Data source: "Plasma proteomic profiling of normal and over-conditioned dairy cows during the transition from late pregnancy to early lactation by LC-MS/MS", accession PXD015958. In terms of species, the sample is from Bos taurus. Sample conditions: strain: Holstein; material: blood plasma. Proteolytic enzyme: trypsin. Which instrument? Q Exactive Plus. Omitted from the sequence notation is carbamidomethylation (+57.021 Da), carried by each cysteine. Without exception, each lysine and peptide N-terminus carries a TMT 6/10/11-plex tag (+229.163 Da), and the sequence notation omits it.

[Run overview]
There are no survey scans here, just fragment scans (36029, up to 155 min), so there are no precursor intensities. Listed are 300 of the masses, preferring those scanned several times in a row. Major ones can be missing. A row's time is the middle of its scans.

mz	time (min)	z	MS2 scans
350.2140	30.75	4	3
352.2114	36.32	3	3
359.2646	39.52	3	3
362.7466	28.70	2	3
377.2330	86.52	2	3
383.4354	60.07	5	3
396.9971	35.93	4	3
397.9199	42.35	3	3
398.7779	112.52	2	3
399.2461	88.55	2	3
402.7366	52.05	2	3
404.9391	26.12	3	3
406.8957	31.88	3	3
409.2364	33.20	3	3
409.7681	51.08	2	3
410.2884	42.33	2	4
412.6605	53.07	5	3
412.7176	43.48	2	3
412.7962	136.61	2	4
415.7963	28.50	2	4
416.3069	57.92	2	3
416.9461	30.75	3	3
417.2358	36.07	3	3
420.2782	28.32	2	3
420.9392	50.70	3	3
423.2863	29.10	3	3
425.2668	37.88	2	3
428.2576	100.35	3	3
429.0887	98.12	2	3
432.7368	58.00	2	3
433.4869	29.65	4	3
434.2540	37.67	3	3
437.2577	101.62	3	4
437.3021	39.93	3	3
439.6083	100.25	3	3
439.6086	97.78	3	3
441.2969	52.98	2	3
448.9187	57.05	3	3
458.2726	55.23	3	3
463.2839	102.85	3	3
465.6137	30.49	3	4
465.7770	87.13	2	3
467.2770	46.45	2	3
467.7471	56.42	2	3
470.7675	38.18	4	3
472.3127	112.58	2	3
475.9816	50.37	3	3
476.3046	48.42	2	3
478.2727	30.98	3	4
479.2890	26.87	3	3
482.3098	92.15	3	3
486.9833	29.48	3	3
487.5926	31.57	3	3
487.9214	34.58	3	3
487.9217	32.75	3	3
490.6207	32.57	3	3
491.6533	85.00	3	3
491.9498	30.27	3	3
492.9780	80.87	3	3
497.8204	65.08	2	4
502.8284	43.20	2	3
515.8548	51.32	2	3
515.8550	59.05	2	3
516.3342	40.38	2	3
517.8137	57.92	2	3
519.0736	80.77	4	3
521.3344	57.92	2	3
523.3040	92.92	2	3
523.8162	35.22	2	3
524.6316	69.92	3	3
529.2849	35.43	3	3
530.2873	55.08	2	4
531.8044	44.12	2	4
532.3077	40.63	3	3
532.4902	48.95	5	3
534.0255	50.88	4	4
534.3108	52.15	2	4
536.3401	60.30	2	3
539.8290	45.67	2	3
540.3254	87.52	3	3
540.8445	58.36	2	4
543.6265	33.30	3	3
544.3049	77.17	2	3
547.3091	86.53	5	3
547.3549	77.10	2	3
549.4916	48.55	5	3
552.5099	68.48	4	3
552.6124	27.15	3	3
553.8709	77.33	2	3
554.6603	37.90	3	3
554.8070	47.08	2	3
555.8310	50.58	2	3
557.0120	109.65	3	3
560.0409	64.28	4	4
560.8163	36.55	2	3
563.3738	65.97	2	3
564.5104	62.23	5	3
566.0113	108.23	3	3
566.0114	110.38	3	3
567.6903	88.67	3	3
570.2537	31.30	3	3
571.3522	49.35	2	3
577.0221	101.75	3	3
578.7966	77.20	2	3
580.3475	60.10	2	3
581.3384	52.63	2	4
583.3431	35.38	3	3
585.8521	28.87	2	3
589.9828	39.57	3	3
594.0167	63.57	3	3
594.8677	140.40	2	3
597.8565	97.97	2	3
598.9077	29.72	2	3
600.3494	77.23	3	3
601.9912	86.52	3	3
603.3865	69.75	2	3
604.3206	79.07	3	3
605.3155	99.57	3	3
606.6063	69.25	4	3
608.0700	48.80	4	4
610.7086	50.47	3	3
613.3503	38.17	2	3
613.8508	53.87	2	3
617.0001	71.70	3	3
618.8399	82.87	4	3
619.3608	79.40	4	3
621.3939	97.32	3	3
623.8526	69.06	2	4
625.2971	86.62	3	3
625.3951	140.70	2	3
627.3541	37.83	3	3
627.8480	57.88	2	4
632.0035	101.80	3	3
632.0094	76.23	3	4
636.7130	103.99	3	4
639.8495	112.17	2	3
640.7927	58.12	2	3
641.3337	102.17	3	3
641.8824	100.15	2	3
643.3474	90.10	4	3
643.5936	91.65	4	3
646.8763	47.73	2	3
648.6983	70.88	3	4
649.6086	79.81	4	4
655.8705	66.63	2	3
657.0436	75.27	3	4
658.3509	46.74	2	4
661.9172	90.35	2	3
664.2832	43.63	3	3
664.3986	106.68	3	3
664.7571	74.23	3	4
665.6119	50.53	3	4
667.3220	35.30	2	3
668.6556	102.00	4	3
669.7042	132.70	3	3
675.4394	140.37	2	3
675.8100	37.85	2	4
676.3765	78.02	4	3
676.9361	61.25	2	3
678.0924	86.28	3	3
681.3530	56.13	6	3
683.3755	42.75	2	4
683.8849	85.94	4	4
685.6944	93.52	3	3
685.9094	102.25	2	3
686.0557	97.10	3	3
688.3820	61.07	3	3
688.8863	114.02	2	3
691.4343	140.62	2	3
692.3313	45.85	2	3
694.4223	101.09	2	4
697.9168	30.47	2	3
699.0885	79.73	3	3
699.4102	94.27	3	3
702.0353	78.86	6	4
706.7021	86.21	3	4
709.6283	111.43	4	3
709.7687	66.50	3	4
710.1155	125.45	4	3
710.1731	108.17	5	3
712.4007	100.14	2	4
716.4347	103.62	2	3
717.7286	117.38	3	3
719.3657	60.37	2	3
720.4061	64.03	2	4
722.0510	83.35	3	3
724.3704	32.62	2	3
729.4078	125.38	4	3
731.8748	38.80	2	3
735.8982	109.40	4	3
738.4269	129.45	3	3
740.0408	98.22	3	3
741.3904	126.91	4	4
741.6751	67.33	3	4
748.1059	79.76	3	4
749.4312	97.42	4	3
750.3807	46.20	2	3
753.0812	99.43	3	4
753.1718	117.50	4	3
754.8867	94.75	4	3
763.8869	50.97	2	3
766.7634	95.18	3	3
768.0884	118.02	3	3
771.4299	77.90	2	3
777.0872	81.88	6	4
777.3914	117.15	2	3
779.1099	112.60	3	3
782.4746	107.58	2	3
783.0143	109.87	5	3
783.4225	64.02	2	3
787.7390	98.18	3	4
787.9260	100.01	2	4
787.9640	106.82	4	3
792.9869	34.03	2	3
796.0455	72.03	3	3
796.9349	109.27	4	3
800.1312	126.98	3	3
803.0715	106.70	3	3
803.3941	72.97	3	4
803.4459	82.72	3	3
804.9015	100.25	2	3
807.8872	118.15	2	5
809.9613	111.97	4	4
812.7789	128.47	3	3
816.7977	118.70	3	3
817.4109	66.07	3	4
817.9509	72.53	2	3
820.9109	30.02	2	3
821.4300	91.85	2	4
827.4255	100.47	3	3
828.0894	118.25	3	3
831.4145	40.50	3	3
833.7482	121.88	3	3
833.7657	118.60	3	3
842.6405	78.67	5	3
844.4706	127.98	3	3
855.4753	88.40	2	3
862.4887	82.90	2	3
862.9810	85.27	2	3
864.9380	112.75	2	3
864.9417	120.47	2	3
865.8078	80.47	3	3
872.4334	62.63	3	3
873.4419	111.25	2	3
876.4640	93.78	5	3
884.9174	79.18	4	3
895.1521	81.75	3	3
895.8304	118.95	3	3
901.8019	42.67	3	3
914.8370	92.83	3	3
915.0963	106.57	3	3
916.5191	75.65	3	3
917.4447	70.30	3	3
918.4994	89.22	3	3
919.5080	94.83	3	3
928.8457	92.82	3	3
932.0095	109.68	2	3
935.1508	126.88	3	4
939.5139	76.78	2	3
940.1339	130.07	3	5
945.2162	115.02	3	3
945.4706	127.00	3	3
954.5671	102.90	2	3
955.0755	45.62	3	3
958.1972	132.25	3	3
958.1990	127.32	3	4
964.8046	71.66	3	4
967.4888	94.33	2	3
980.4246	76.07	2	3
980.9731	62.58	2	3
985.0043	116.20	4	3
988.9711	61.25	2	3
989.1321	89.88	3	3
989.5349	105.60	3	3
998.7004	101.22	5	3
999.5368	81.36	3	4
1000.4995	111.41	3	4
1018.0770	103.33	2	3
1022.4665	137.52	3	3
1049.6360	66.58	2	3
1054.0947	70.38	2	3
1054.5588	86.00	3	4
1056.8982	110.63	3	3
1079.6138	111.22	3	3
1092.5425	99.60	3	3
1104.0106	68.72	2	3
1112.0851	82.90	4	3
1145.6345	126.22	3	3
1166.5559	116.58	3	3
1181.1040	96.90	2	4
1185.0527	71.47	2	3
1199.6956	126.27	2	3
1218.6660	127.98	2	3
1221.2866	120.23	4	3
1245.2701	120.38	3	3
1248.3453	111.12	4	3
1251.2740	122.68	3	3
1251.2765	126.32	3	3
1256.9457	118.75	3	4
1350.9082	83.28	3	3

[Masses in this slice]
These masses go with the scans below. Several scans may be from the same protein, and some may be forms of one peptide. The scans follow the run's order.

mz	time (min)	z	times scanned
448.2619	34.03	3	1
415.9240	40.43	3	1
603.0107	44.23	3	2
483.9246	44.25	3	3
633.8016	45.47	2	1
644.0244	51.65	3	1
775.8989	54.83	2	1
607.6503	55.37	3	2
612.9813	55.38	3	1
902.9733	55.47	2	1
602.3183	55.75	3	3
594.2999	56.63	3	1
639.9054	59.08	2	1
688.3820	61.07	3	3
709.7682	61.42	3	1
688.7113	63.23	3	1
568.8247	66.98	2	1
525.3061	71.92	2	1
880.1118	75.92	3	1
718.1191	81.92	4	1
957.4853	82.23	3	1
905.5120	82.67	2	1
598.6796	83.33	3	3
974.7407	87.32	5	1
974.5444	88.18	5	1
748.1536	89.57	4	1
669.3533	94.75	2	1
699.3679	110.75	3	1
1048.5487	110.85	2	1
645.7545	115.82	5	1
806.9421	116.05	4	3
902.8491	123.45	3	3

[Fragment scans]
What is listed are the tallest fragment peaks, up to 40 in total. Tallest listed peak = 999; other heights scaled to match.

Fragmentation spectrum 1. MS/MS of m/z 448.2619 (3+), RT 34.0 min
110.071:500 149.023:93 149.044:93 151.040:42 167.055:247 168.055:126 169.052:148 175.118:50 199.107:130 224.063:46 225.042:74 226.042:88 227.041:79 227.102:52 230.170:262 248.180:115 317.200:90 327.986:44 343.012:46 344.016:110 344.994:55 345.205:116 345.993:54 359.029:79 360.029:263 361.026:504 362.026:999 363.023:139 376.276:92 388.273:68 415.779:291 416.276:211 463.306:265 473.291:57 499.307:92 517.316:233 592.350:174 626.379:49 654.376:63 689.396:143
Best hit: SVTHPESK, 99%
Source protein: Ig-like domain-containing protein (A5D7Q2)
Identified fragments:
* 110.071 = H immonium
* 463.306 = y2
* 230.170 = whole tag
* 517.316 = b3
* 416.276 = b2
* 592.350 = y3
* 689.396 = y4
* 345.205 = y4^2+
* 376.276 = y1
* 499.307 = b3-18
* 317.200 = b1
* 388.273 = a2
* 654.376 = b4
* 626.379 = a4

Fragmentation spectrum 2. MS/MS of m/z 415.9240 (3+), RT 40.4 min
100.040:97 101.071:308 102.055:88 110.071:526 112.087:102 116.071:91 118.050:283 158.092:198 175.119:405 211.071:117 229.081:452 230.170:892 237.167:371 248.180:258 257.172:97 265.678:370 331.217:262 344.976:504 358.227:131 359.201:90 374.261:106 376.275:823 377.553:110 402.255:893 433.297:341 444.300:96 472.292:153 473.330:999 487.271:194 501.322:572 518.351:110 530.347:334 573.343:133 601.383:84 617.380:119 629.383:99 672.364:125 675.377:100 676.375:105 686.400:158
Best hit: TAVQGSPK, 99%
Source protein: Ig-like domain-containing protein (A5D7Q2)
Identified fragments:
* 473.330 = y2
* 402.255 = b2
* 230.170 = whole tag
* 376.275 = y1
* 501.322 = b3
* 237.167 = y2^2+
* 101.071 = Q immonium
* 331.217 = b1
* 686.400 = b5
* 617.380 = y4
* 374.261 = a2
* 629.383 = b4
* 601.383 = a4

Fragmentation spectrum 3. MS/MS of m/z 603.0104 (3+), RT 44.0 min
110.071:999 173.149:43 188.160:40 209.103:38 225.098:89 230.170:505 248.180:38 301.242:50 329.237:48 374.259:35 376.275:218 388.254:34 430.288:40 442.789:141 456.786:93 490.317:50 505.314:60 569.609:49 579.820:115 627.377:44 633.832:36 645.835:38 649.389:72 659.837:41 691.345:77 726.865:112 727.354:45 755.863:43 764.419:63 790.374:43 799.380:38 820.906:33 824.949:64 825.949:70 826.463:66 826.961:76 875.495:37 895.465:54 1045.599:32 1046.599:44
Best hit: KTSHMDCIK, 99%
Source protein: Serotransferrin (TF, Q29443)
Identified fragments:
* 110.071 = H immonium
* 230.170 = whole tag
* 376.275 = y1
* 579.820 = b6^2+
* 456.786 = b4^2+
* 225.098 = internal-SH
* 649.389 = y3
* 764.419 = y4
* 895.465 = y5
* 659.837 = b7^2+
* 388.254 = b3^2+

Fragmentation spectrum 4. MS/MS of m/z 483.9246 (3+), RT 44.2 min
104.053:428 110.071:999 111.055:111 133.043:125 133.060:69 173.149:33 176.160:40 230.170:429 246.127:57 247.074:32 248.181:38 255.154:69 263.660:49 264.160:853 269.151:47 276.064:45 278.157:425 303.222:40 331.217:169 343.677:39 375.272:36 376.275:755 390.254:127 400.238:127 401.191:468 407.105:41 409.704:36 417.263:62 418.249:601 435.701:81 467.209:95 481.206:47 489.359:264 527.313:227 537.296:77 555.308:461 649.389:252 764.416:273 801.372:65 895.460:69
Relative to scan 3, this peptide measures about 357.26 Da lighter. Shared peaks include that scan's y1, y3, y4 and y5. Shifted by that mass, divided by the ion's charge: scan 3's b4^2+ to 278.157 (b3^2+ here), b6^2+ to 401.191 (b5^2+ here), b7^2+ to 481.206 (b6^2+ here).
Best hit: TSHMDCIK, 99%
Source protein: Serotransferrin (TF, Q29443)
Identified fragments:
* 110.071 = H immonium
* 376.275 = y1
* 418.249 = b2
* 401.191 = b5^2+
* 555.308 = b3
* 230.170 = whole tag
* 104.053 = M immonium
* 278.157 = b3^2+
* 764.416 = y4
* 489.359 = y2
* 649.389 = y3
* 527.313 = a3
* 331.217 = b1
* 400.238 = b2-18
* 390.254 = a2
* 133.043 = C(cam) immonium
* 537.296 = b3-18
* 895.460 = y5
* 801.372 = b5
* 481.206 = b6^2+
* 269.151 = b3-18^2+
* 276.064 = internal-DC
* 407.105 = internal-MDC
* 303.222 = a1
* 343.677 = b4^2+
* 247.074 = internal-MD

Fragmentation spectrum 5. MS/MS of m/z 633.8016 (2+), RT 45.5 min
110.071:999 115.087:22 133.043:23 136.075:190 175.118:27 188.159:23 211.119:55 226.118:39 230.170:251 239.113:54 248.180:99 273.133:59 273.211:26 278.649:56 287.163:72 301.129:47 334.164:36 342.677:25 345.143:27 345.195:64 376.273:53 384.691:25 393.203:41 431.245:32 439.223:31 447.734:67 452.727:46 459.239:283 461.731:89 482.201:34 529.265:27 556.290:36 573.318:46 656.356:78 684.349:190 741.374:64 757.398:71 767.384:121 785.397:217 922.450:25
Best hit: DNPQTHYY, 99%
Source protein: Serotransferrin (TF, Q29443)
Identified fragments:
* 110.071 = H immonium
* 459.239 = b2
* 230.170 = whole tag
* 785.397 = b5
* 136.075 = Y immonium
* 684.349 = b4
* 767.384 = b5-18
* 461.731 = b6^2+
* 656.356 = a4
* 757.398 = a5
* 345.195 = b1
* 273.133 = internal-HY-28
* 211.119 = internal-TH-28
* 239.113 = internal-TH
* 301.129 = internal-HY
* 452.727 = b6-18^2+
* 226.118 = internal-PQ
* 556.290 = b3
* 482.201 = y3
* 431.245 = a2
* 345.143 = y2
* 922.450 = b6

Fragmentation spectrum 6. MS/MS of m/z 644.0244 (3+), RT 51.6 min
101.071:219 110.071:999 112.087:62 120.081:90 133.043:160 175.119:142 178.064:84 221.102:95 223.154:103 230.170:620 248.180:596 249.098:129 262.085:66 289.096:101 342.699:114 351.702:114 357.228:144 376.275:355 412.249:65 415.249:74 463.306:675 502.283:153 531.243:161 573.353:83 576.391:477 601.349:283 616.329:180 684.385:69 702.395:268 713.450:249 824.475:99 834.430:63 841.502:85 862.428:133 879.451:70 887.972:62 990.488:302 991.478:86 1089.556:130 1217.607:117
Best hit: GQSVTCQVQHLSK, 99%
Source protein: Ig-like domain-containing protein (A5D7Q2)
Identified fragments:
* 110.071 = H immonium
* 463.306 = y2
* 230.170 = whole tag
* 576.391 = y3
* 376.275 = y1
* 990.488 = b7
* 601.349 = b4
* 702.395 = b5
* 713.450 = y4
* 101.071 = Q immonium
* 133.043 = C(cam) immonium
* 502.283 = b3
* 357.228 = y4^2+
* 862.428 = b6
* 1089.556 = b8
* 1217.607 = b9
* 223.154 = y2-18^2+
* 289.096 = internal-CQ
* 824.475 = y5-17
* 841.502 = y5
* 573.353 = a4
* 415.249 = b2
* 684.385 = b5-18
* 262.085 = internal-TC
* 412.249 = y5-18^2+
* 834.430 = a6

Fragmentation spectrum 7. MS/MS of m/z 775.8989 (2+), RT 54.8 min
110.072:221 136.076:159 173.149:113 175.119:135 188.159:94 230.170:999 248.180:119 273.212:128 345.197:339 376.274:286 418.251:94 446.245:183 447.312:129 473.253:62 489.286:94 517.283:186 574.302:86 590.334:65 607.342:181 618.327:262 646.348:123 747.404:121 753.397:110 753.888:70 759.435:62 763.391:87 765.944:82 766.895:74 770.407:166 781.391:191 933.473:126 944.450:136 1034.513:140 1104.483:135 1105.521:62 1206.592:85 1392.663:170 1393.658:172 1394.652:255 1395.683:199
Best hit: DTATYYCAK, 99%
Source protein: Ig-like domain-containing protein (A5D7Q2)
Identified fragments:
* 230.170 = whole tag
* 345.197 = b1
* 376.274 = y1
* 618.327 = b4
* 781.391 = b5
* 517.283 = b3
* 446.245 = b2
* 607.342 = y3
* 770.407 = y4
* 136.076 = Y immonium
* 1034.513 = y6
* 944.450 = b6
* 1104.483 = b7
* 447.312 = y2
* 933.473 = y5
* 753.397 = a5
* 418.251 = a2
* 489.286 = a3
* 763.391 = b5-18
* 1206.592 = y8
* 766.895 = p-18^2+
* 590.334 = a4

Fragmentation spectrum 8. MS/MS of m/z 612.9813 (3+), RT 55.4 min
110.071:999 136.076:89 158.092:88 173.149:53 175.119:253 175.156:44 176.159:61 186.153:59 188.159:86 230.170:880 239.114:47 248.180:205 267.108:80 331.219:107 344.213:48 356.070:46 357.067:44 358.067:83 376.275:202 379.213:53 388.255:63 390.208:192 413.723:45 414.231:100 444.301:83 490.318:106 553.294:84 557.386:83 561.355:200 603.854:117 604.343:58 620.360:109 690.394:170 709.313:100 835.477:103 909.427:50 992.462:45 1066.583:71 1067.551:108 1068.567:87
Best hit: W(+31.99)CTISTHEANK, 85%
Source protein: Serotransferrin (TF, Q29443)
Identified fragments:
* 110.071 = H immonium
* 230.170 = whole tag
* 376.275 = y1
* 561.355 = y3
* 690.394 = y4
* 490.318 = y2
* 414.231 = y5^2+
* 709.313 = b3
* 909.427 = b5
* 992.462 = b6-18

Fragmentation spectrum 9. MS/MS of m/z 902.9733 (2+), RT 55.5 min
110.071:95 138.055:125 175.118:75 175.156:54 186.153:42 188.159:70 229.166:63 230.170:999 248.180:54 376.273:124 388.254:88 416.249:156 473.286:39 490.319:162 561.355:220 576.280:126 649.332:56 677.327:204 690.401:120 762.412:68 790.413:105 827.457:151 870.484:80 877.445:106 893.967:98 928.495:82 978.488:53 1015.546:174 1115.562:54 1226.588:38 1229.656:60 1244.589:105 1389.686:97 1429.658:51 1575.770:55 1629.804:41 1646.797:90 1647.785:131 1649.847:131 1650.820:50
Compared with scan 8, this peptide measures about 31.99 Da lighter. Recurring here: that scan's y1, y2, y3 and y4. Shifted by that mass: that scan's b3 to 677.327, b5 to 877.445.
Best hit: WCTISTHEANK, 99%
Source protein: Serotransferrin (TF, Q29443)
Identified fragments:
* 230.170 = whole tag
* 561.355 = y3
* 677.327 = b3
* 1015.546 = y7
* 490.319 = y2
* 416.249 = b1
* 827.457 = y5
* 576.280 = b2
* 376.273 = y1
* 690.401 = y4
* 877.445 = b5
* 1244.589 = b8
* 790.413 = b4
* 893.967 = p-18^2+
* 1389.686 = y10
* 110.071 = H immonium
* 388.254 = a1
* 928.495 = y6
* 762.412 = a4
* 1229.656 = y9
* 649.332 = a3
* 1115.562 = b7
* 978.488 = b6
* 1429.658 = b10
* 473.286 = y2-17
* 1226.588 = b8-18

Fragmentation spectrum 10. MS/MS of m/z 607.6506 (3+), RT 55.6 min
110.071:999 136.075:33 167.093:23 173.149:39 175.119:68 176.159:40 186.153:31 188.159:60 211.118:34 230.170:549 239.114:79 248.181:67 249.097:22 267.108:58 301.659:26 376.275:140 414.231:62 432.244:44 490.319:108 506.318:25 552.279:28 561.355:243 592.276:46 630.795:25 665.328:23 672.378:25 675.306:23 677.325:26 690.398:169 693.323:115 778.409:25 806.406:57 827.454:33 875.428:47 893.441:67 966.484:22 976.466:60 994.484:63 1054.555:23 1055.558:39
Relative to scan 9, this peptide measures about 16.00 Da heavier. Shared peaks include scan 9's y1, y2, y3, y4 and y5. Shifted by that mass: scan 9's b1 to 432.244, b2 to 592.276, b3 to 693.323, b4 to 806.406, b5 to 893.441.
Best hit: W(+15.99)CTISTHEANK, 90%
Source protein: Serotransferrin (TF, Q29443)
Identified fragments:
* 110.071 = H immonium
* 230.170 = whole tag
* 561.355 = y3
* 690.398 = y4
* 376.275 = y1
* 693.323 = b3
* 490.319 = y2
* 239.114 = internal-TH
* 893.441 = b5
* 994.484 = b6
* 414.231 = y5^2+
* 976.466 = b6-18
* 267.108 = internal-HE
* 806.406 = b4
* 875.428 = b5-18
* 592.276 = b2
* 432.244 = b1
* 211.118 = internal-TH-28
* 827.454 = y5
* 630.795 = b8^2+
* 778.409 = a4
* 675.306 = b3-18
* 665.328 = a3
* 966.484 = a6
* 249.097 = internal-HE-18

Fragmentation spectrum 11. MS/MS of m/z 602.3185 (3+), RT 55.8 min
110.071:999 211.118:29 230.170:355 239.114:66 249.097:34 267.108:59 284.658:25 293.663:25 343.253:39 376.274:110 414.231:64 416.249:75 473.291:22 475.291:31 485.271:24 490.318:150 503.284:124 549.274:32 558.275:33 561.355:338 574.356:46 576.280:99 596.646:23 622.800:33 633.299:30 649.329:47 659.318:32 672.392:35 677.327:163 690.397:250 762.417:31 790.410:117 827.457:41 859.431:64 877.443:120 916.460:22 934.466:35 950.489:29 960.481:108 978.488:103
The same neutral mass as scan 9, in a different charge state and at about the same time. The peaks in common include that scan's b4, b5, b6, y1, y2, y3, y4 and y5.
Best hit: WCTISTHEANK, 99%
Source protein: Serotransferrin (TF, Q29443)
Identified fragments:
* 110.071 = H immonium
* 230.170 = whole tag
* 561.355 = y3
* 690.397 = y4
* 677.327 = b3
* 490.318 = y2
* 877.443 = b5
* 790.410 = b4
* 376.274 = y1
* 960.481 = b6-18
* 978.488 = b6
* 576.280 = b2
* 416.249 = b1
* 239.114 = internal-TH
* 414.231 = y5^2+
* 859.431 = b5-18
* 267.108 = internal-HE
* 649.329 = a3
* 827.457 = y5
* 672.392 = y4-18
* 249.097 = internal-HE-18
* 622.800 = b8^2+
* 558.275 = b7^2+
* 659.318 = b3-18
* 549.274 = b7-18^2+
* 762.417 = a4
* 950.489 = a6
* 211.118 = internal-TH-28
* 596.646 = p-17^3+
* 473.291 = y2-17

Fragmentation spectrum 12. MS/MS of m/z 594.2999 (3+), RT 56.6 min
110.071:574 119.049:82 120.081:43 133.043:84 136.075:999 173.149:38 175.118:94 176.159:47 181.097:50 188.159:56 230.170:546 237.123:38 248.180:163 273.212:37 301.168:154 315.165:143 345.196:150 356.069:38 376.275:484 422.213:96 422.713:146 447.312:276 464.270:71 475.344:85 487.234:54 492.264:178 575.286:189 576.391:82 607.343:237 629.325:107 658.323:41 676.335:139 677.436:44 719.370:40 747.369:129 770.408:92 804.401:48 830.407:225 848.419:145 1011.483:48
Compared with scan 7, the neutral mass is about 230.09 Da heavier. Recurring here: that scan's y1, y2, y3 and y4. Moved by the same mass: that scan's b1 to 575.286 (b3 here), b2 to 676.335 (b4 here), b3 to 747.369 (b5 here), b4 to 848.419 (b6 here), b5 to 1011.483 (b7 here).
Best hit: TEDTATYYCAK, 99%
Source protein: Ig-like domain-containing protein (A5D7Q2)
Identified fragments:
* 136.075 = Y immonium
* 230.170 = whole tag
* 376.275 = y1
* 447.312 = y2
* 607.343 = y3
* 830.407 = b6-18
* 575.286 = b3
* 848.419 = b6
* 676.335 = b4
* 747.369 = b5
* 770.408 = y4
* 133.043 = C(cam) immonium
* 1011.483 = b7
* 658.323 = b4-18

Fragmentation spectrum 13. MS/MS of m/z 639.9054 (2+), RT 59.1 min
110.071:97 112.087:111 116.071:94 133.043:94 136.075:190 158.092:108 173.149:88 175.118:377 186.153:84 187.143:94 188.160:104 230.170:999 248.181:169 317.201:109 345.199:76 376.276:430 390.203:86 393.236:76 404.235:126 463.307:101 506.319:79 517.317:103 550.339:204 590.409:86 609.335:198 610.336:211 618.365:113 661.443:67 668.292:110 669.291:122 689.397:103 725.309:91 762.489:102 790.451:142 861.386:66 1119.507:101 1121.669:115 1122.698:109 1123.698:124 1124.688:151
Best hit: SSLTATIK, 99%
Source protein: Ig-like domain-containing protein (A5D7Q2)
Identified fragments:
* 230.170 = whole tag
* 376.276 = y1
* 790.451 = b6
* 404.235 = b2
* 618.365 = b4
* 317.201 = b1
* 517.317 = b3
* 689.397 = b5
* 762.489 = y5
* 590.409 = y3
* 661.443 = y4

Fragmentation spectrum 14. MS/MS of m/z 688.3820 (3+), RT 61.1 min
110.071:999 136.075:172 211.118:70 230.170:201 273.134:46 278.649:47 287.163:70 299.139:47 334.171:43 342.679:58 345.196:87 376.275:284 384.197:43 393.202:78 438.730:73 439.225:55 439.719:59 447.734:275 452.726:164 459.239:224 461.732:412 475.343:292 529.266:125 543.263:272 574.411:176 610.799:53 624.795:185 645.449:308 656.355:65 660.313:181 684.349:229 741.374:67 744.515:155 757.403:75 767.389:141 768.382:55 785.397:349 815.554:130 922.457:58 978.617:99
Relative to scan 5, the neutral mass is about 796.54 Da heavier. Recurring here: that scan's b1, b2, b4, b5, b6 and b6^2+.
Best hit: DNPQTHYYAVAVVK, 99%
Source protein: Serotransferrin (TF, Q29443)
Identified fragments:
* 110.071 = H immonium
* 461.732 = b6^2+
* 785.397 = b5
* 645.449 = y4
* 475.343 = y2
* 376.275 = y1
* 543.263 = b7^2+
* 684.349 = b4
* 459.239 = b2
* 230.170 = whole tag
* 624.795 = b8^2+
* 660.313 = b9^2+
* 574.411 = y3
* 136.075 = Y immonium
* 452.726 = b6-18^2+
* 744.515 = y5
* 767.389 = b5-18
* 815.554 = y6
* 978.617 = y7
* 345.196 = b1
* 757.403 = a5
* 656.355 = a4
* 922.457 = b6

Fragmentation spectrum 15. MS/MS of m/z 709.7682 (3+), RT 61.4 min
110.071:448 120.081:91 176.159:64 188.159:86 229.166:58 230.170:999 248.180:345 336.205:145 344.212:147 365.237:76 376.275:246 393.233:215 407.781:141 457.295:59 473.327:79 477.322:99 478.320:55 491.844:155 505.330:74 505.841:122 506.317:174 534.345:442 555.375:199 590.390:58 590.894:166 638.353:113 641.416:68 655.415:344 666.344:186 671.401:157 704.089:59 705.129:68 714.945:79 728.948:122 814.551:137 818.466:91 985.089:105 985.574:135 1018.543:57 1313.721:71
Best hit: NLKPVVAEFHGTK, 99%
Source protein: Serotransferrin (TF, Q29443)
Identified fragments:
* 230.170 = whole tag
* 110.071 = H immonium
* 534.345 = y3
* 655.415 = b8^2+
* 376.275 = y1
* 555.375 = b6^2+
* 590.894 = b7^2+
* 671.401 = y4
* 344.212 = b1
* 336.205 = y4^2+
* 407.781 = b3^2+
* 814.551 = b3
* 728.948 = b9^2+
* 505.841 = b5^2+
* 477.322 = y2
* 818.466 = y5
* 120.081 = F immonium
* 457.295 = b2
* 704.089 = p-17^3+
* 1018.543 = y7

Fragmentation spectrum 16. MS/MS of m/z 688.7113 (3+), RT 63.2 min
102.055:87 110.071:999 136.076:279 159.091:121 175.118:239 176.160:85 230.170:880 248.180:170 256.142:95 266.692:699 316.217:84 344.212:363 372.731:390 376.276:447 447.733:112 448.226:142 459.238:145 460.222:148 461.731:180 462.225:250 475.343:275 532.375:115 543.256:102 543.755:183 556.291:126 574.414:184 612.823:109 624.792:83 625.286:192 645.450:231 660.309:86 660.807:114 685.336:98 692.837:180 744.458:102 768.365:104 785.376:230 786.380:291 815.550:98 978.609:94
Relative to scan 14, this peptide measures about 0.99 Da heavier. Shared peaks include scan 14's b2, y1, y2, y3, y4, y6 and y7. Moved by the same mass, divided by the ion's charge: that scan's b4 to 685.336, b5 to 786.380, b6^2+ to 462.225, b7^2+ to 543.755, b8^2+ to 625.286.
Best hit: DNPQ(+0.98)THYYAVAVVK, 70%; DN(+0.98)PQTHYYAVAVVK, 25%
The doubt is over which residue is modified.
Source protein: Serotransferrin (TF, Q29443)
Identified fragments (best match):
* 110.071 = H immonium
* 230.170 = whole tag
* 376.276 = y1
* 786.380 = b5
* 136.076 = Y immonium
* 475.343 = y2
* 462.225 = b6^2+
* 645.450 = y4
* 625.286 = b8^2+
* 574.414 = y3
* 543.755 = b7^2+
* 459.238 = b2
* 556.291 = b3
* 660.807 = b9^2+
* 768.365 = b5-18
* 685.336 = b4
* 815.550 = y6
* 978.609 = y7

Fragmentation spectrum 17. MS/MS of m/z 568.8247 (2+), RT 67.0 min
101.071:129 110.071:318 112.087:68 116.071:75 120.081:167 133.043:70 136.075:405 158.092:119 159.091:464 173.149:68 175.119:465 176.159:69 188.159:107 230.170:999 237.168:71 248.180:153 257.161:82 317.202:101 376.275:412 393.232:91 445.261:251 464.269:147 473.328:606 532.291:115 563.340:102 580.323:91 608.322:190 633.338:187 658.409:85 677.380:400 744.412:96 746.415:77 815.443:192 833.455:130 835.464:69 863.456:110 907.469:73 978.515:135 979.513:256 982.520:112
Best hit: YGINWVR, 95%
Source protein: Ig-like domain-containing protein (A5D7Q2)
Identified fragments:
* 230.170 = whole tag
* 175.119 = y1
* 159.091 = W immonium
* 136.075 = Y immonium
* 677.380 = b4
* 158.092 = y1-17
* 863.456 = b5
* 563.340 = b3
* 744.412 = y6
* 393.232 = b1
* 257.161 = y2-17
* 835.464 = a5
* 112.087 = R-17 immonium

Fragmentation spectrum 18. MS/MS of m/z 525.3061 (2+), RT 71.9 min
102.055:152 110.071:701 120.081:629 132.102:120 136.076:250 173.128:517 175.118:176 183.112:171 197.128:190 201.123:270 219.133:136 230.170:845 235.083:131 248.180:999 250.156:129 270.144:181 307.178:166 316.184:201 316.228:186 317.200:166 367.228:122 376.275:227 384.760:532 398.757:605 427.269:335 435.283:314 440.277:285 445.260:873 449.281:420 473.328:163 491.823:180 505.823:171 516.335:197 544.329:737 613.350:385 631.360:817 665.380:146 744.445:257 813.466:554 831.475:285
Best hit: SQVSLSLS, 99%
Source protein: Ig-like domain-containing protein (A5D7Q2)
Identified fragments:
* 445.260 = b2
* 230.170 = whole tag
* 631.360 = b4
* 544.329 = b3
* 813.466 = b6-18
* 613.350 = b4-18
* 831.475 = b6
* 201.123 = y2-18
* 744.445 = b5
* 516.335 = a3
* 317.200 = b1
* 219.133 = y2

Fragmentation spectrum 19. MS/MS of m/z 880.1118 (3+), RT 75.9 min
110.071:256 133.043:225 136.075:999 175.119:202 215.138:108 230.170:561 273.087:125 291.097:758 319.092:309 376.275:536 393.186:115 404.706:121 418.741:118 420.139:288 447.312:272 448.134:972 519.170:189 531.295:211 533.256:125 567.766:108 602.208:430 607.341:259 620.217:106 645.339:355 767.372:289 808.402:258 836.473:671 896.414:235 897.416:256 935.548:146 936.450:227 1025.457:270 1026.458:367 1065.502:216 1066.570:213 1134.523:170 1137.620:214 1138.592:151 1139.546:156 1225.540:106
Best hit: SVDNYQECYLAMVPSHAVVAR, 90%
Source protein: a variant or close relative of Serotransferrin (TF, Q29443)
Identified fragments:
* 136.075 = Y immonium
* 836.473 = y8
* 230.170 = whole tag
* 645.339 = b4
* 808.402 = b5
* 110.071 = H immonium
* 936.450 = b6
* 133.043 = C(cam) immonium
* 1065.502 = b7
* 1137.620 = y11
* 1066.570 = y10
* 531.295 = b3
* 175.119 = y1
* 935.548 = y9
* 418.741 = y8^2+
* 393.186 = internal-PSHA
* 1225.540 = b8

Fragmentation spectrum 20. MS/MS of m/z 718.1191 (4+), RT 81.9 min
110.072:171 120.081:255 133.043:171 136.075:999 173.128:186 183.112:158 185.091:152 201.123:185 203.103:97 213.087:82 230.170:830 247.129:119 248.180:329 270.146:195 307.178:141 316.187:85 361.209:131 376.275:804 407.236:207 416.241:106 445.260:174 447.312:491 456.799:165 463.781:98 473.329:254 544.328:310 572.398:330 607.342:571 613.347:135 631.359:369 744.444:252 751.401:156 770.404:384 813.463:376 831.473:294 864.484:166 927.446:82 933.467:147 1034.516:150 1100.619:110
Relative to scan 12, this peptide measures about 1088.57 Da heavier. Recurring here: that scan's y1, y2, y3 and y4.
Best hit: SQVSLSLSSVTTEDTATYYCAK, 99%
Source protein: Ig-like domain-containing protein (A5D7Q2)
Identified fragments:
* 136.075 = Y immonium
* 230.170 = whole tag
* 376.275 = y1
* 607.342 = y3
* 447.312 = y2
* 770.404 = y4
* 813.463 = b6-18
* 631.359 = b4
* 544.328 = b3
* 831.473 = b6
* 744.444 = b5
* 173.128 = internal-SL-28
* 201.123 = internal-SL
* 445.260 = b2
* 133.043 = C(cam) immonium
* 183.112 = internal-SL-18
* 185.091 = internal-TT-18
* 1034.516 = y6
* 933.467 = y5
* 613.347 = b4-18
* 1100.619 = b9-18
* 203.103 = internal-TT

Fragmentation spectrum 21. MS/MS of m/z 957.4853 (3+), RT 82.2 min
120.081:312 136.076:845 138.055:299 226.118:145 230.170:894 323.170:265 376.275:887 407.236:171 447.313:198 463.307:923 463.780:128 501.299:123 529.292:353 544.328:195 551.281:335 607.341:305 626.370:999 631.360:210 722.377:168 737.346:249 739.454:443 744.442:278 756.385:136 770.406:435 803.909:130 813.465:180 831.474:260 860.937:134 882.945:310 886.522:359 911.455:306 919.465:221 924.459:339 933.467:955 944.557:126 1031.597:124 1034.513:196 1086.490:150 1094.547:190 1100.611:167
Best hit: SQVSLSLSSVTTEDTATYYCAK with an M+1 precursor, 90%
Source protein: Ig-like domain-containing protein (A5D7Q2)
Identified fragments:
* 933.467 = y5
* 230.170 = whole tag
* 376.275 = y1
* 136.076 = Y immonium
* 770.406 = y4
* 607.341 = y3
* 744.442 = b5
* 831.474 = b6
* 631.360 = b4
* 447.313 = y2
* 1034.513 = y6
* 544.328 = b3
* 813.465 = b6-18
* 1100.611 = b9-18
* 944.557 = b7
* 1031.597 = b8
Probably co-isolated: NGQPESEDKYGTTPPQLDADSSYFLYSK, 4+, precursor 956.98. Ions: y2 463.307, b3 529.292, y3 626.370, y4 739.454, y5 886.522, b8 1086.490

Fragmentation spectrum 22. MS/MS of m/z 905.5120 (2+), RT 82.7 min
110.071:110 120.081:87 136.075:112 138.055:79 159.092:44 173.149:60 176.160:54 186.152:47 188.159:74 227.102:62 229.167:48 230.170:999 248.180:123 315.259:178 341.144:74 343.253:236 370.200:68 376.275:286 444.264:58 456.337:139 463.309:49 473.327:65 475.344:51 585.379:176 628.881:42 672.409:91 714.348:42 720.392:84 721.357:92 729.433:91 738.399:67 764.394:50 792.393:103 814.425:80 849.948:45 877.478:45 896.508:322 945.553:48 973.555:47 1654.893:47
Best hit: none found

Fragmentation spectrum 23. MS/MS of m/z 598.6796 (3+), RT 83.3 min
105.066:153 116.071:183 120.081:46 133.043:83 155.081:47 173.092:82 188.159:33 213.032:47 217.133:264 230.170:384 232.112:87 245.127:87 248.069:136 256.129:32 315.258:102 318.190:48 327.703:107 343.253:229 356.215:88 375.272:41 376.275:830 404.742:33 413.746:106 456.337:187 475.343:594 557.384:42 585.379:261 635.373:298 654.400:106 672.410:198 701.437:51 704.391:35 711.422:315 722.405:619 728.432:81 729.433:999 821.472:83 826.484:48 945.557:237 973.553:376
Best hit: ILESGPFVSCVK, 99%
Source protein: Serotransferrin (TF, Q29443)
Identified fragments:
* 729.433 = b5
* 376.275 = y1
* 722.405 = y4
* 475.343 = y2
* 230.170 = whole tag
* 973.553 = b7
* 711.422 = b5-18
* 635.373 = y3
* 217.133 = internal-PF-28
* 585.379 = b3
* 945.557 = a7
* 343.253 = b1
* 672.410 = b4
* 456.337 = b2
* 248.069 = internal-SC
* 654.400 = b4-18
* 315.258 = a1
* 245.127 = internal-PF
* 133.043 = C(cam) immonium
* 821.472 = y5
* 701.437 = a5
* 826.484 = b6
* 318.190 = y3^2+
* 155.081 = internal-GP
* 120.081 = F immonium
* 557.384 = a3
* 704.391 = y4-18

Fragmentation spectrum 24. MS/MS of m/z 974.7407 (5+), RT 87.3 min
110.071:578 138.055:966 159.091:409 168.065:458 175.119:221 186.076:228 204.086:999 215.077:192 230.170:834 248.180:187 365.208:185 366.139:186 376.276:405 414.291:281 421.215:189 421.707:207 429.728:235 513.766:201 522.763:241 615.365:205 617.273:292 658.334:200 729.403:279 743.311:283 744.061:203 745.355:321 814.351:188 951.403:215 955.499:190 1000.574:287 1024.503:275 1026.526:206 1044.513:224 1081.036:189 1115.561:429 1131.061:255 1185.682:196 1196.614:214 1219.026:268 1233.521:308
Best hit: AISNNEADAVTLDGGLVYEAGLKPNN(+0.98)LKPVVAEFHGTK, 20%; AISNNEADAVTLDGGLVYEAGLKPN(+0.98)NLKPVVAEFHGTK, 20%; AISNNEADAVTLDGGLVYEAGLKPNNLKPVVAEFHGTK with an M+1 precursor, 5%
Source protein: Serotransferrin (TF, Q29443), if the peptide is right
Identified fragments (best match):
* 230.170 = whole tag
* 110.071 = H immonium
* 1115.561 = b9
* 376.276 = y1
* 414.291 = b2
* 729.403 = b5
* 1044.513 = b8
* 1196.614 = b10-18
* 615.365 = b4
* 1185.682 = y27^3+

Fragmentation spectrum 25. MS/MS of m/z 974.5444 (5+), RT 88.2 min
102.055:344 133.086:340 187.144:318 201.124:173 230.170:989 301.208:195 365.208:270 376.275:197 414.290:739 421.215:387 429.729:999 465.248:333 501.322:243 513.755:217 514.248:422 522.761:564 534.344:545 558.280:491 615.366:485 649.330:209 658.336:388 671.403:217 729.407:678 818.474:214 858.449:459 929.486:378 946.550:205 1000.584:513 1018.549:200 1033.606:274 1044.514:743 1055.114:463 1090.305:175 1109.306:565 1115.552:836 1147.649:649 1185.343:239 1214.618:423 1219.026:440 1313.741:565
Compared with scan 15, this peptide measures about 2741.40 Da heavier. Recurring here: that scan's y1, y3, y4, y5 and y7.
Best hit: AISNNEADAVTLDGGLVYEAGLKPNNLKPVVAEFHGTK, 99%
Source protein: Serotransferrin (TF, Q29443)
Identified fragments:
* 230.170 = whole tag
* 1115.552 = b9
* 1044.514 = b8
* 414.290 = b2
* 729.407 = b5
* 1147.649 = y26^3+
* 1313.741 = y10
* 1109.306 = y25^3+
* 534.344 = y3
* 1000.584 = y21^3+
* 615.366 = b4
* 1055.114 = y15^2+
* 858.449 = b6
* 1219.026 = y28^3+
* 1214.618 = b10
* 929.486 = b7
* 102.055 = E immonium
* 1033.606 = y22^3+
* 501.322 = b3
* 1185.343 = y27^3+
* 671.403 = y4
* 818.474 = y5
* 1018.549 = y7
* 376.275 = y1
* 301.208 = b1
* 1090.305 = y24^3+
* 201.124 = internal-IS

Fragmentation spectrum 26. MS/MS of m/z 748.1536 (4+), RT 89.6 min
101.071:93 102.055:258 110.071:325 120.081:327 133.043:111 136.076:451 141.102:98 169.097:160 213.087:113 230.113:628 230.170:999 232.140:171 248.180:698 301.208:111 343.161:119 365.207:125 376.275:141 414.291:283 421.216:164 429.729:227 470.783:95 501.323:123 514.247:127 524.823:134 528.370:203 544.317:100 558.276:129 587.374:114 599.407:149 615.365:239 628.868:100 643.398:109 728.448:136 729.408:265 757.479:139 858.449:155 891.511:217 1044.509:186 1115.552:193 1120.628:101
Relative to scan 25, this peptide measures about 1879.10 Da lighter. Shared peaks include scan 25's b1, b2, b3, b4, b5, b6, b8 and b9.
Best hit: AISNNEADAVTLDGGLVYEAGLKPN, 99%
Source protein: Serotransferrin (TF, Q29443)
Identified fragments:
* 230.170 = whole tag
* 230.113 = y2
* 136.076 = Y immonium
* 414.291 = b2
* 729.408 = b5
* 102.055 = E immonium
* 615.365 = b4
* 528.370 = internal-GLK
* 1115.552 = b9
* 1044.509 = b8
* 858.449 = b6
* 599.407 = internal-AGLK
* 757.479 = y5
* 501.323 = b3
* 343.161 = internal-LDGG
* 587.374 = y3
* 213.087 = y2-17
* 301.208 = b1
* 1120.628 = y8

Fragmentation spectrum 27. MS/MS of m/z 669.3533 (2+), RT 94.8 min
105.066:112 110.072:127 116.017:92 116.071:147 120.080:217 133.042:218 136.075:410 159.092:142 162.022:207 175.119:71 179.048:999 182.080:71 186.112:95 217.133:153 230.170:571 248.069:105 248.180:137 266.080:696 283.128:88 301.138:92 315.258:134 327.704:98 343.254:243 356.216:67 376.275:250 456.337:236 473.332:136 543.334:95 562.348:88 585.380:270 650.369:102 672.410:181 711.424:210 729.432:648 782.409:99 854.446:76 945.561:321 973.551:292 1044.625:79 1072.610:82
Relative to scan 23, the neutral mass is about 456.32 Da lighter. Recurring here: that scan's b1, b2, b3, b4, b5 and b7. Shifted by that mass: scan 23's y3 to 179.048 (y1 here), y4 to 266.080 (y2 here).
Best hit: ILESGPFVSC, 99%
Source protein: Serotransferrin (TF, Q29443)
Identified fragments:
* 179.048 = y1
* 266.080 = y2
* 729.432 = b5
* 230.170 = whole tag
* 945.561 = a7
* 973.551 = b7
* 585.380 = b3
* 343.254 = b1
* 456.337 = b2
* 133.042 = C(cam) immonium
* 120.080 = F immonium
* 711.424 = b5-18
* 672.410 = b4
* 315.258 = a1
* 248.069 = y2-18

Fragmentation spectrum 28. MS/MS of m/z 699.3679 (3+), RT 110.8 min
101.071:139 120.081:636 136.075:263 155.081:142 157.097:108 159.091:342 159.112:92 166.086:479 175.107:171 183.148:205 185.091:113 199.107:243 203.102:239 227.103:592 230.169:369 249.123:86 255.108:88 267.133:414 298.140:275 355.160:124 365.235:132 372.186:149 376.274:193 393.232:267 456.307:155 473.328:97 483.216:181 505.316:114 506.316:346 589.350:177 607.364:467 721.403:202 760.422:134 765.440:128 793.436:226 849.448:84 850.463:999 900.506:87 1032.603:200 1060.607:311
Best hit: YLTWGPLPEAGQSVTTF, 99%
Source protein: Ig-like domain-containing protein (A5D7Q2)
Identified fragments:
* 850.463 = b5
* 120.081 = F immonium
* 227.103 = internal-PE
* 166.086 = y1
* 607.364 = b3
* 267.133 = y2
* 230.169 = whole tag
* 506.316 = b2
* 159.091 = W immonium
* 1060.607 = b7
* 298.140 = internal-PEA
* 393.232 = b1
* 136.075 = Y immonium
* 199.107 = internal-PE-28
* 203.102 = internal-TT
* 793.436 = b4
* 1032.603 = a7
* 483.216 = internal-PEAGQ
* 589.350 = b3-18
* 175.107 = internal-TT-28
* 372.186 = internal-GQSV
* 155.081 = internal-GP
* 101.071 = Q immonium
* 365.235 = a1
* 355.160 = internal-PEAG
* 185.091 = internal-TT-18
* 249.123 = y2-18

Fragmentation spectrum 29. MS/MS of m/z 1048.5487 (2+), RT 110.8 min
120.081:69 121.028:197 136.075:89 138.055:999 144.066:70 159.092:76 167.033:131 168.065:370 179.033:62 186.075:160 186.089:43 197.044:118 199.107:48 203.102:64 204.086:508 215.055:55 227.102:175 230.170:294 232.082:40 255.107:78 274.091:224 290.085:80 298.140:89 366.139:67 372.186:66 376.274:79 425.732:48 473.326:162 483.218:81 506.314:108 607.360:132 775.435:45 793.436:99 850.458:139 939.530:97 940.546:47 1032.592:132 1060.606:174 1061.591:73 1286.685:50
Same neutral mass as scan 28, at another charge and at about the same time. The peaks in common include scan 28's b2, b3, b4 and b5.
Best hit: YLTWGPLPEAGQSVTTF, 90%
Source protein: Ig-like domain-containing protein (A5D7Q2)
Identified fragments:
* 230.170 = whole tag
* 850.458 = b5
* 607.360 = b3
* 506.314 = b2
* 793.436 = b4
* 136.075 = Y immonium
* 159.092 = W immonium
* 120.081 = F immonium
* 1286.685 = b9
* 775.435 = b4-18

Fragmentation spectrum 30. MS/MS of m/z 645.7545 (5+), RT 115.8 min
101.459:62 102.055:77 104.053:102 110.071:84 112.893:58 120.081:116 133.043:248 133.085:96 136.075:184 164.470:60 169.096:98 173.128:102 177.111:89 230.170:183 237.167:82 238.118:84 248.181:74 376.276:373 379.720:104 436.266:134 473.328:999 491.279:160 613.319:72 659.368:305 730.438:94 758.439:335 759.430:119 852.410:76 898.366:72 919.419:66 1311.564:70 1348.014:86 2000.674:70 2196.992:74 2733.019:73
Best hit: NFPAVLAGSLYTMSSQLTLPASLCPK, 60%
Source protein: Ig-like domain-containing protein (A5D7Q2), if the peptide is right
Identified fragments:
* 473.328 = y2
* 376.276 = y1
* 758.439 = b5
* 659.368 = b4
* 133.043 = C(cam) immonium
* 136.075 = Y immonium
* 230.170 = whole tag
* 491.279 = b2
* 120.081 = F immonium
* 104.053 = M immonium
* 169.096 = internal-PA
* 730.438 = a5
* 237.167 = y2^2+

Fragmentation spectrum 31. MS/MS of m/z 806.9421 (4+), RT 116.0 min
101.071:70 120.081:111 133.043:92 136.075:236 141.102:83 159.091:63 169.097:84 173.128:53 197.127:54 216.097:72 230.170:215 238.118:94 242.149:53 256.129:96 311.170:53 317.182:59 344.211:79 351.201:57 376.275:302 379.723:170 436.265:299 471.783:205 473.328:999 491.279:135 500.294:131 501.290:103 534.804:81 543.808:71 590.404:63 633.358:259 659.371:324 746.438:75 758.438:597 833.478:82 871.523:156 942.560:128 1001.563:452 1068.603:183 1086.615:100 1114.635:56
Best hit: NFPAVLAGSLYTMSSQLTLPASLCPK, 99%
Source protein: Ig-like domain-containing protein (A5D7Q2)
Identified fragments:
* 473.328 = y2
* 758.438 = b5
* 1001.563 = y7
* 659.371 = b4
* 376.275 = y1
* 633.358 = y3
* 136.075 = Y immonium
* 230.170 = whole tag
* 1068.603 = b9-18
* 871.523 = b6
* 491.279 = b2
* 942.560 = b7
* 120.081 = F immonium
* 501.290 = y7^2+
* 1086.615 = b9
* 256.129 = internal-PAS
* 238.118 = internal-PAS-18
* 133.043 = C(cam) immonium
* 169.097 = internal-PA
* 141.102 = internal-PA-28
* 833.478 = y5
* 344.211 = b1
* 746.438 = y4
* 216.097 = internal-SQ
* 101.071 = Q immonium
* 317.182 = y3^2+
* 242.149 = internal-QL

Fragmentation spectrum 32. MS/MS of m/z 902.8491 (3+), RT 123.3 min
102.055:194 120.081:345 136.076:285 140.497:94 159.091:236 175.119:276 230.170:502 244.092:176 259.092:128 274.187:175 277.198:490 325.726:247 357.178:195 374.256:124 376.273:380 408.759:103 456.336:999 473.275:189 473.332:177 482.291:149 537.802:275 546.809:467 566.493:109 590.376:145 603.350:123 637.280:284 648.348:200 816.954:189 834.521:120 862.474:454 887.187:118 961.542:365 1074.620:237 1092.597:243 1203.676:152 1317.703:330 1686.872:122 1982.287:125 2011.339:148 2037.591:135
Best hit: LLPPPSEELALNELVTLTCLVR, 99%
Source protein: Ig-like domain-containing protein (A5D7Q2)
Identified fragments:
* 456.336 = b2
* 230.170 = whole tag
* 862.474 = y7
* 961.542 = y8
* 1317.703 = y11
* 637.280 = internal-PPPSEE
* 175.119 = y1
* 1092.597 = b8
* 1074.620 = y9
* 648.348 = y5
* 102.055 = E immonium
* 274.187 = y2
* 1203.676 = y10
* 834.521 = b6

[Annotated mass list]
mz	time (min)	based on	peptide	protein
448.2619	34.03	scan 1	SVTHPESK	Ig-like domain-containing protein (A5D7Q2)
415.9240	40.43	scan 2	TAVQGSPK	Ig-like domain-containing protein (A5D7Q2)
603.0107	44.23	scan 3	KTSHMDCIK	TF
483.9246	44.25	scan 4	TSHMDCIK	TF
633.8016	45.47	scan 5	DNPQTHYY	TF
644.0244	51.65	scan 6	GQSVTCQVQHLSK	Ig-like domain-containing protein (A5D7Q2)
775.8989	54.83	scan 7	DTATYYCAK	Ig-like domain-containing protein (A5D7Q2)
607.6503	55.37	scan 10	W(+15.99)CTISTHEANK	TF
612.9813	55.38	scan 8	W(+31.99)CTISTHEANK	TF
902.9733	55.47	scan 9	WCTISTHEANK	TF
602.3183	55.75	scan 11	WCTISTHEANK	TF
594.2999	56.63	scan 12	TEDTATYYCAK	Ig-like domain-containing protein (A5D7Q2)
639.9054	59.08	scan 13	SSLTATIK	Ig-like domain-containing protein (A5D7Q2)
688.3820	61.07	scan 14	DNPQTHYYAVAVVK	TF
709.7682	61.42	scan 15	NLKPVVAEFHGTK	TF
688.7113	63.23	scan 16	DNPQ(+0.98)THYYAVAVVK (site uncertain)	TF
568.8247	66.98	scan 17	YGINWVR	Ig-like domain-containing protein (A5D7Q2)
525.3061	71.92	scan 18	SQVSLSLS	Ig-like domain-containing protein (A5D7Q2)
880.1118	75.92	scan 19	SVDNYQECYLAMVPSHAVVAR	a variant or close relative of TF
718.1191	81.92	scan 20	SQVSLSLSSVTTEDTATYYCAK	Ig-like domain-containing protein (A5D7Q2)
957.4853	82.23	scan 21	SQVSLSLSSVTTEDTATYYCAK with an M+1 precursor	Ig-like domain-containing protein (A5D7Q2)
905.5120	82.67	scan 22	no label	-
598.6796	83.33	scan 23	ILESGPFVSCVK	TF
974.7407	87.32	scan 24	AISNNEADAVTLDGGLVYEAGLKPNN(+0.98)LKPVVAEFHGTK (only a guess)	TF, if the peptide is right
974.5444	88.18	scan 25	AISNNEADAVTLDGGLVYEAGLKPNNLKPVVAEFHGTK	TF
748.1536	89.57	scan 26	AISNNEADAVTLDGGLVYEAGLKPN	TF
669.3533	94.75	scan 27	ILESGPFVSC	TF
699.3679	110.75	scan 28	YLTWGPLPEAGQSVTTF	Ig-like domain-containing protein (A5D7Q2)
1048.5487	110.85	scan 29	YLTWGPLPEAGQSVTTF	Ig-like domain-containing protein (A5D7Q2)
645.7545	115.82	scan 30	NFPAVLAGSLYTMSSQLTLPASLCPK (uncertain)	Ig-like domain-containing protein (A5D7Q2), if the peptide is right
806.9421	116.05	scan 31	NFPAVLAGSLYTMSSQLTLPASLCPK	Ig-like domain-containing protein (A5D7Q2)
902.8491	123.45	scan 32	LLPPPSEELALNELVTLTCLVR	Ig-like domain-containing protein (A5D7Q2)

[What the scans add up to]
- Scans 1, 2, 6, 7, 12, 13, 17, 18, 20, 21, 28, 29, 31 and 32: 12 peptides of Ig-like domain-containing protein (A5D7Q2). These scans cover residues 51-57, 95-116, 196-234, 302-309, 338-353, 366-387 and 410-426 of its 487 residues. Scan 30 may belong here too.
- Scans 3, 4, 5, 8, 9, 10, 11, 14, 15, 16, 19, 23, 25, 26 and 27: 11 peptides of Serotransferrin (TF, Q29443) or of its close relatives. Scan 24 may belong here too.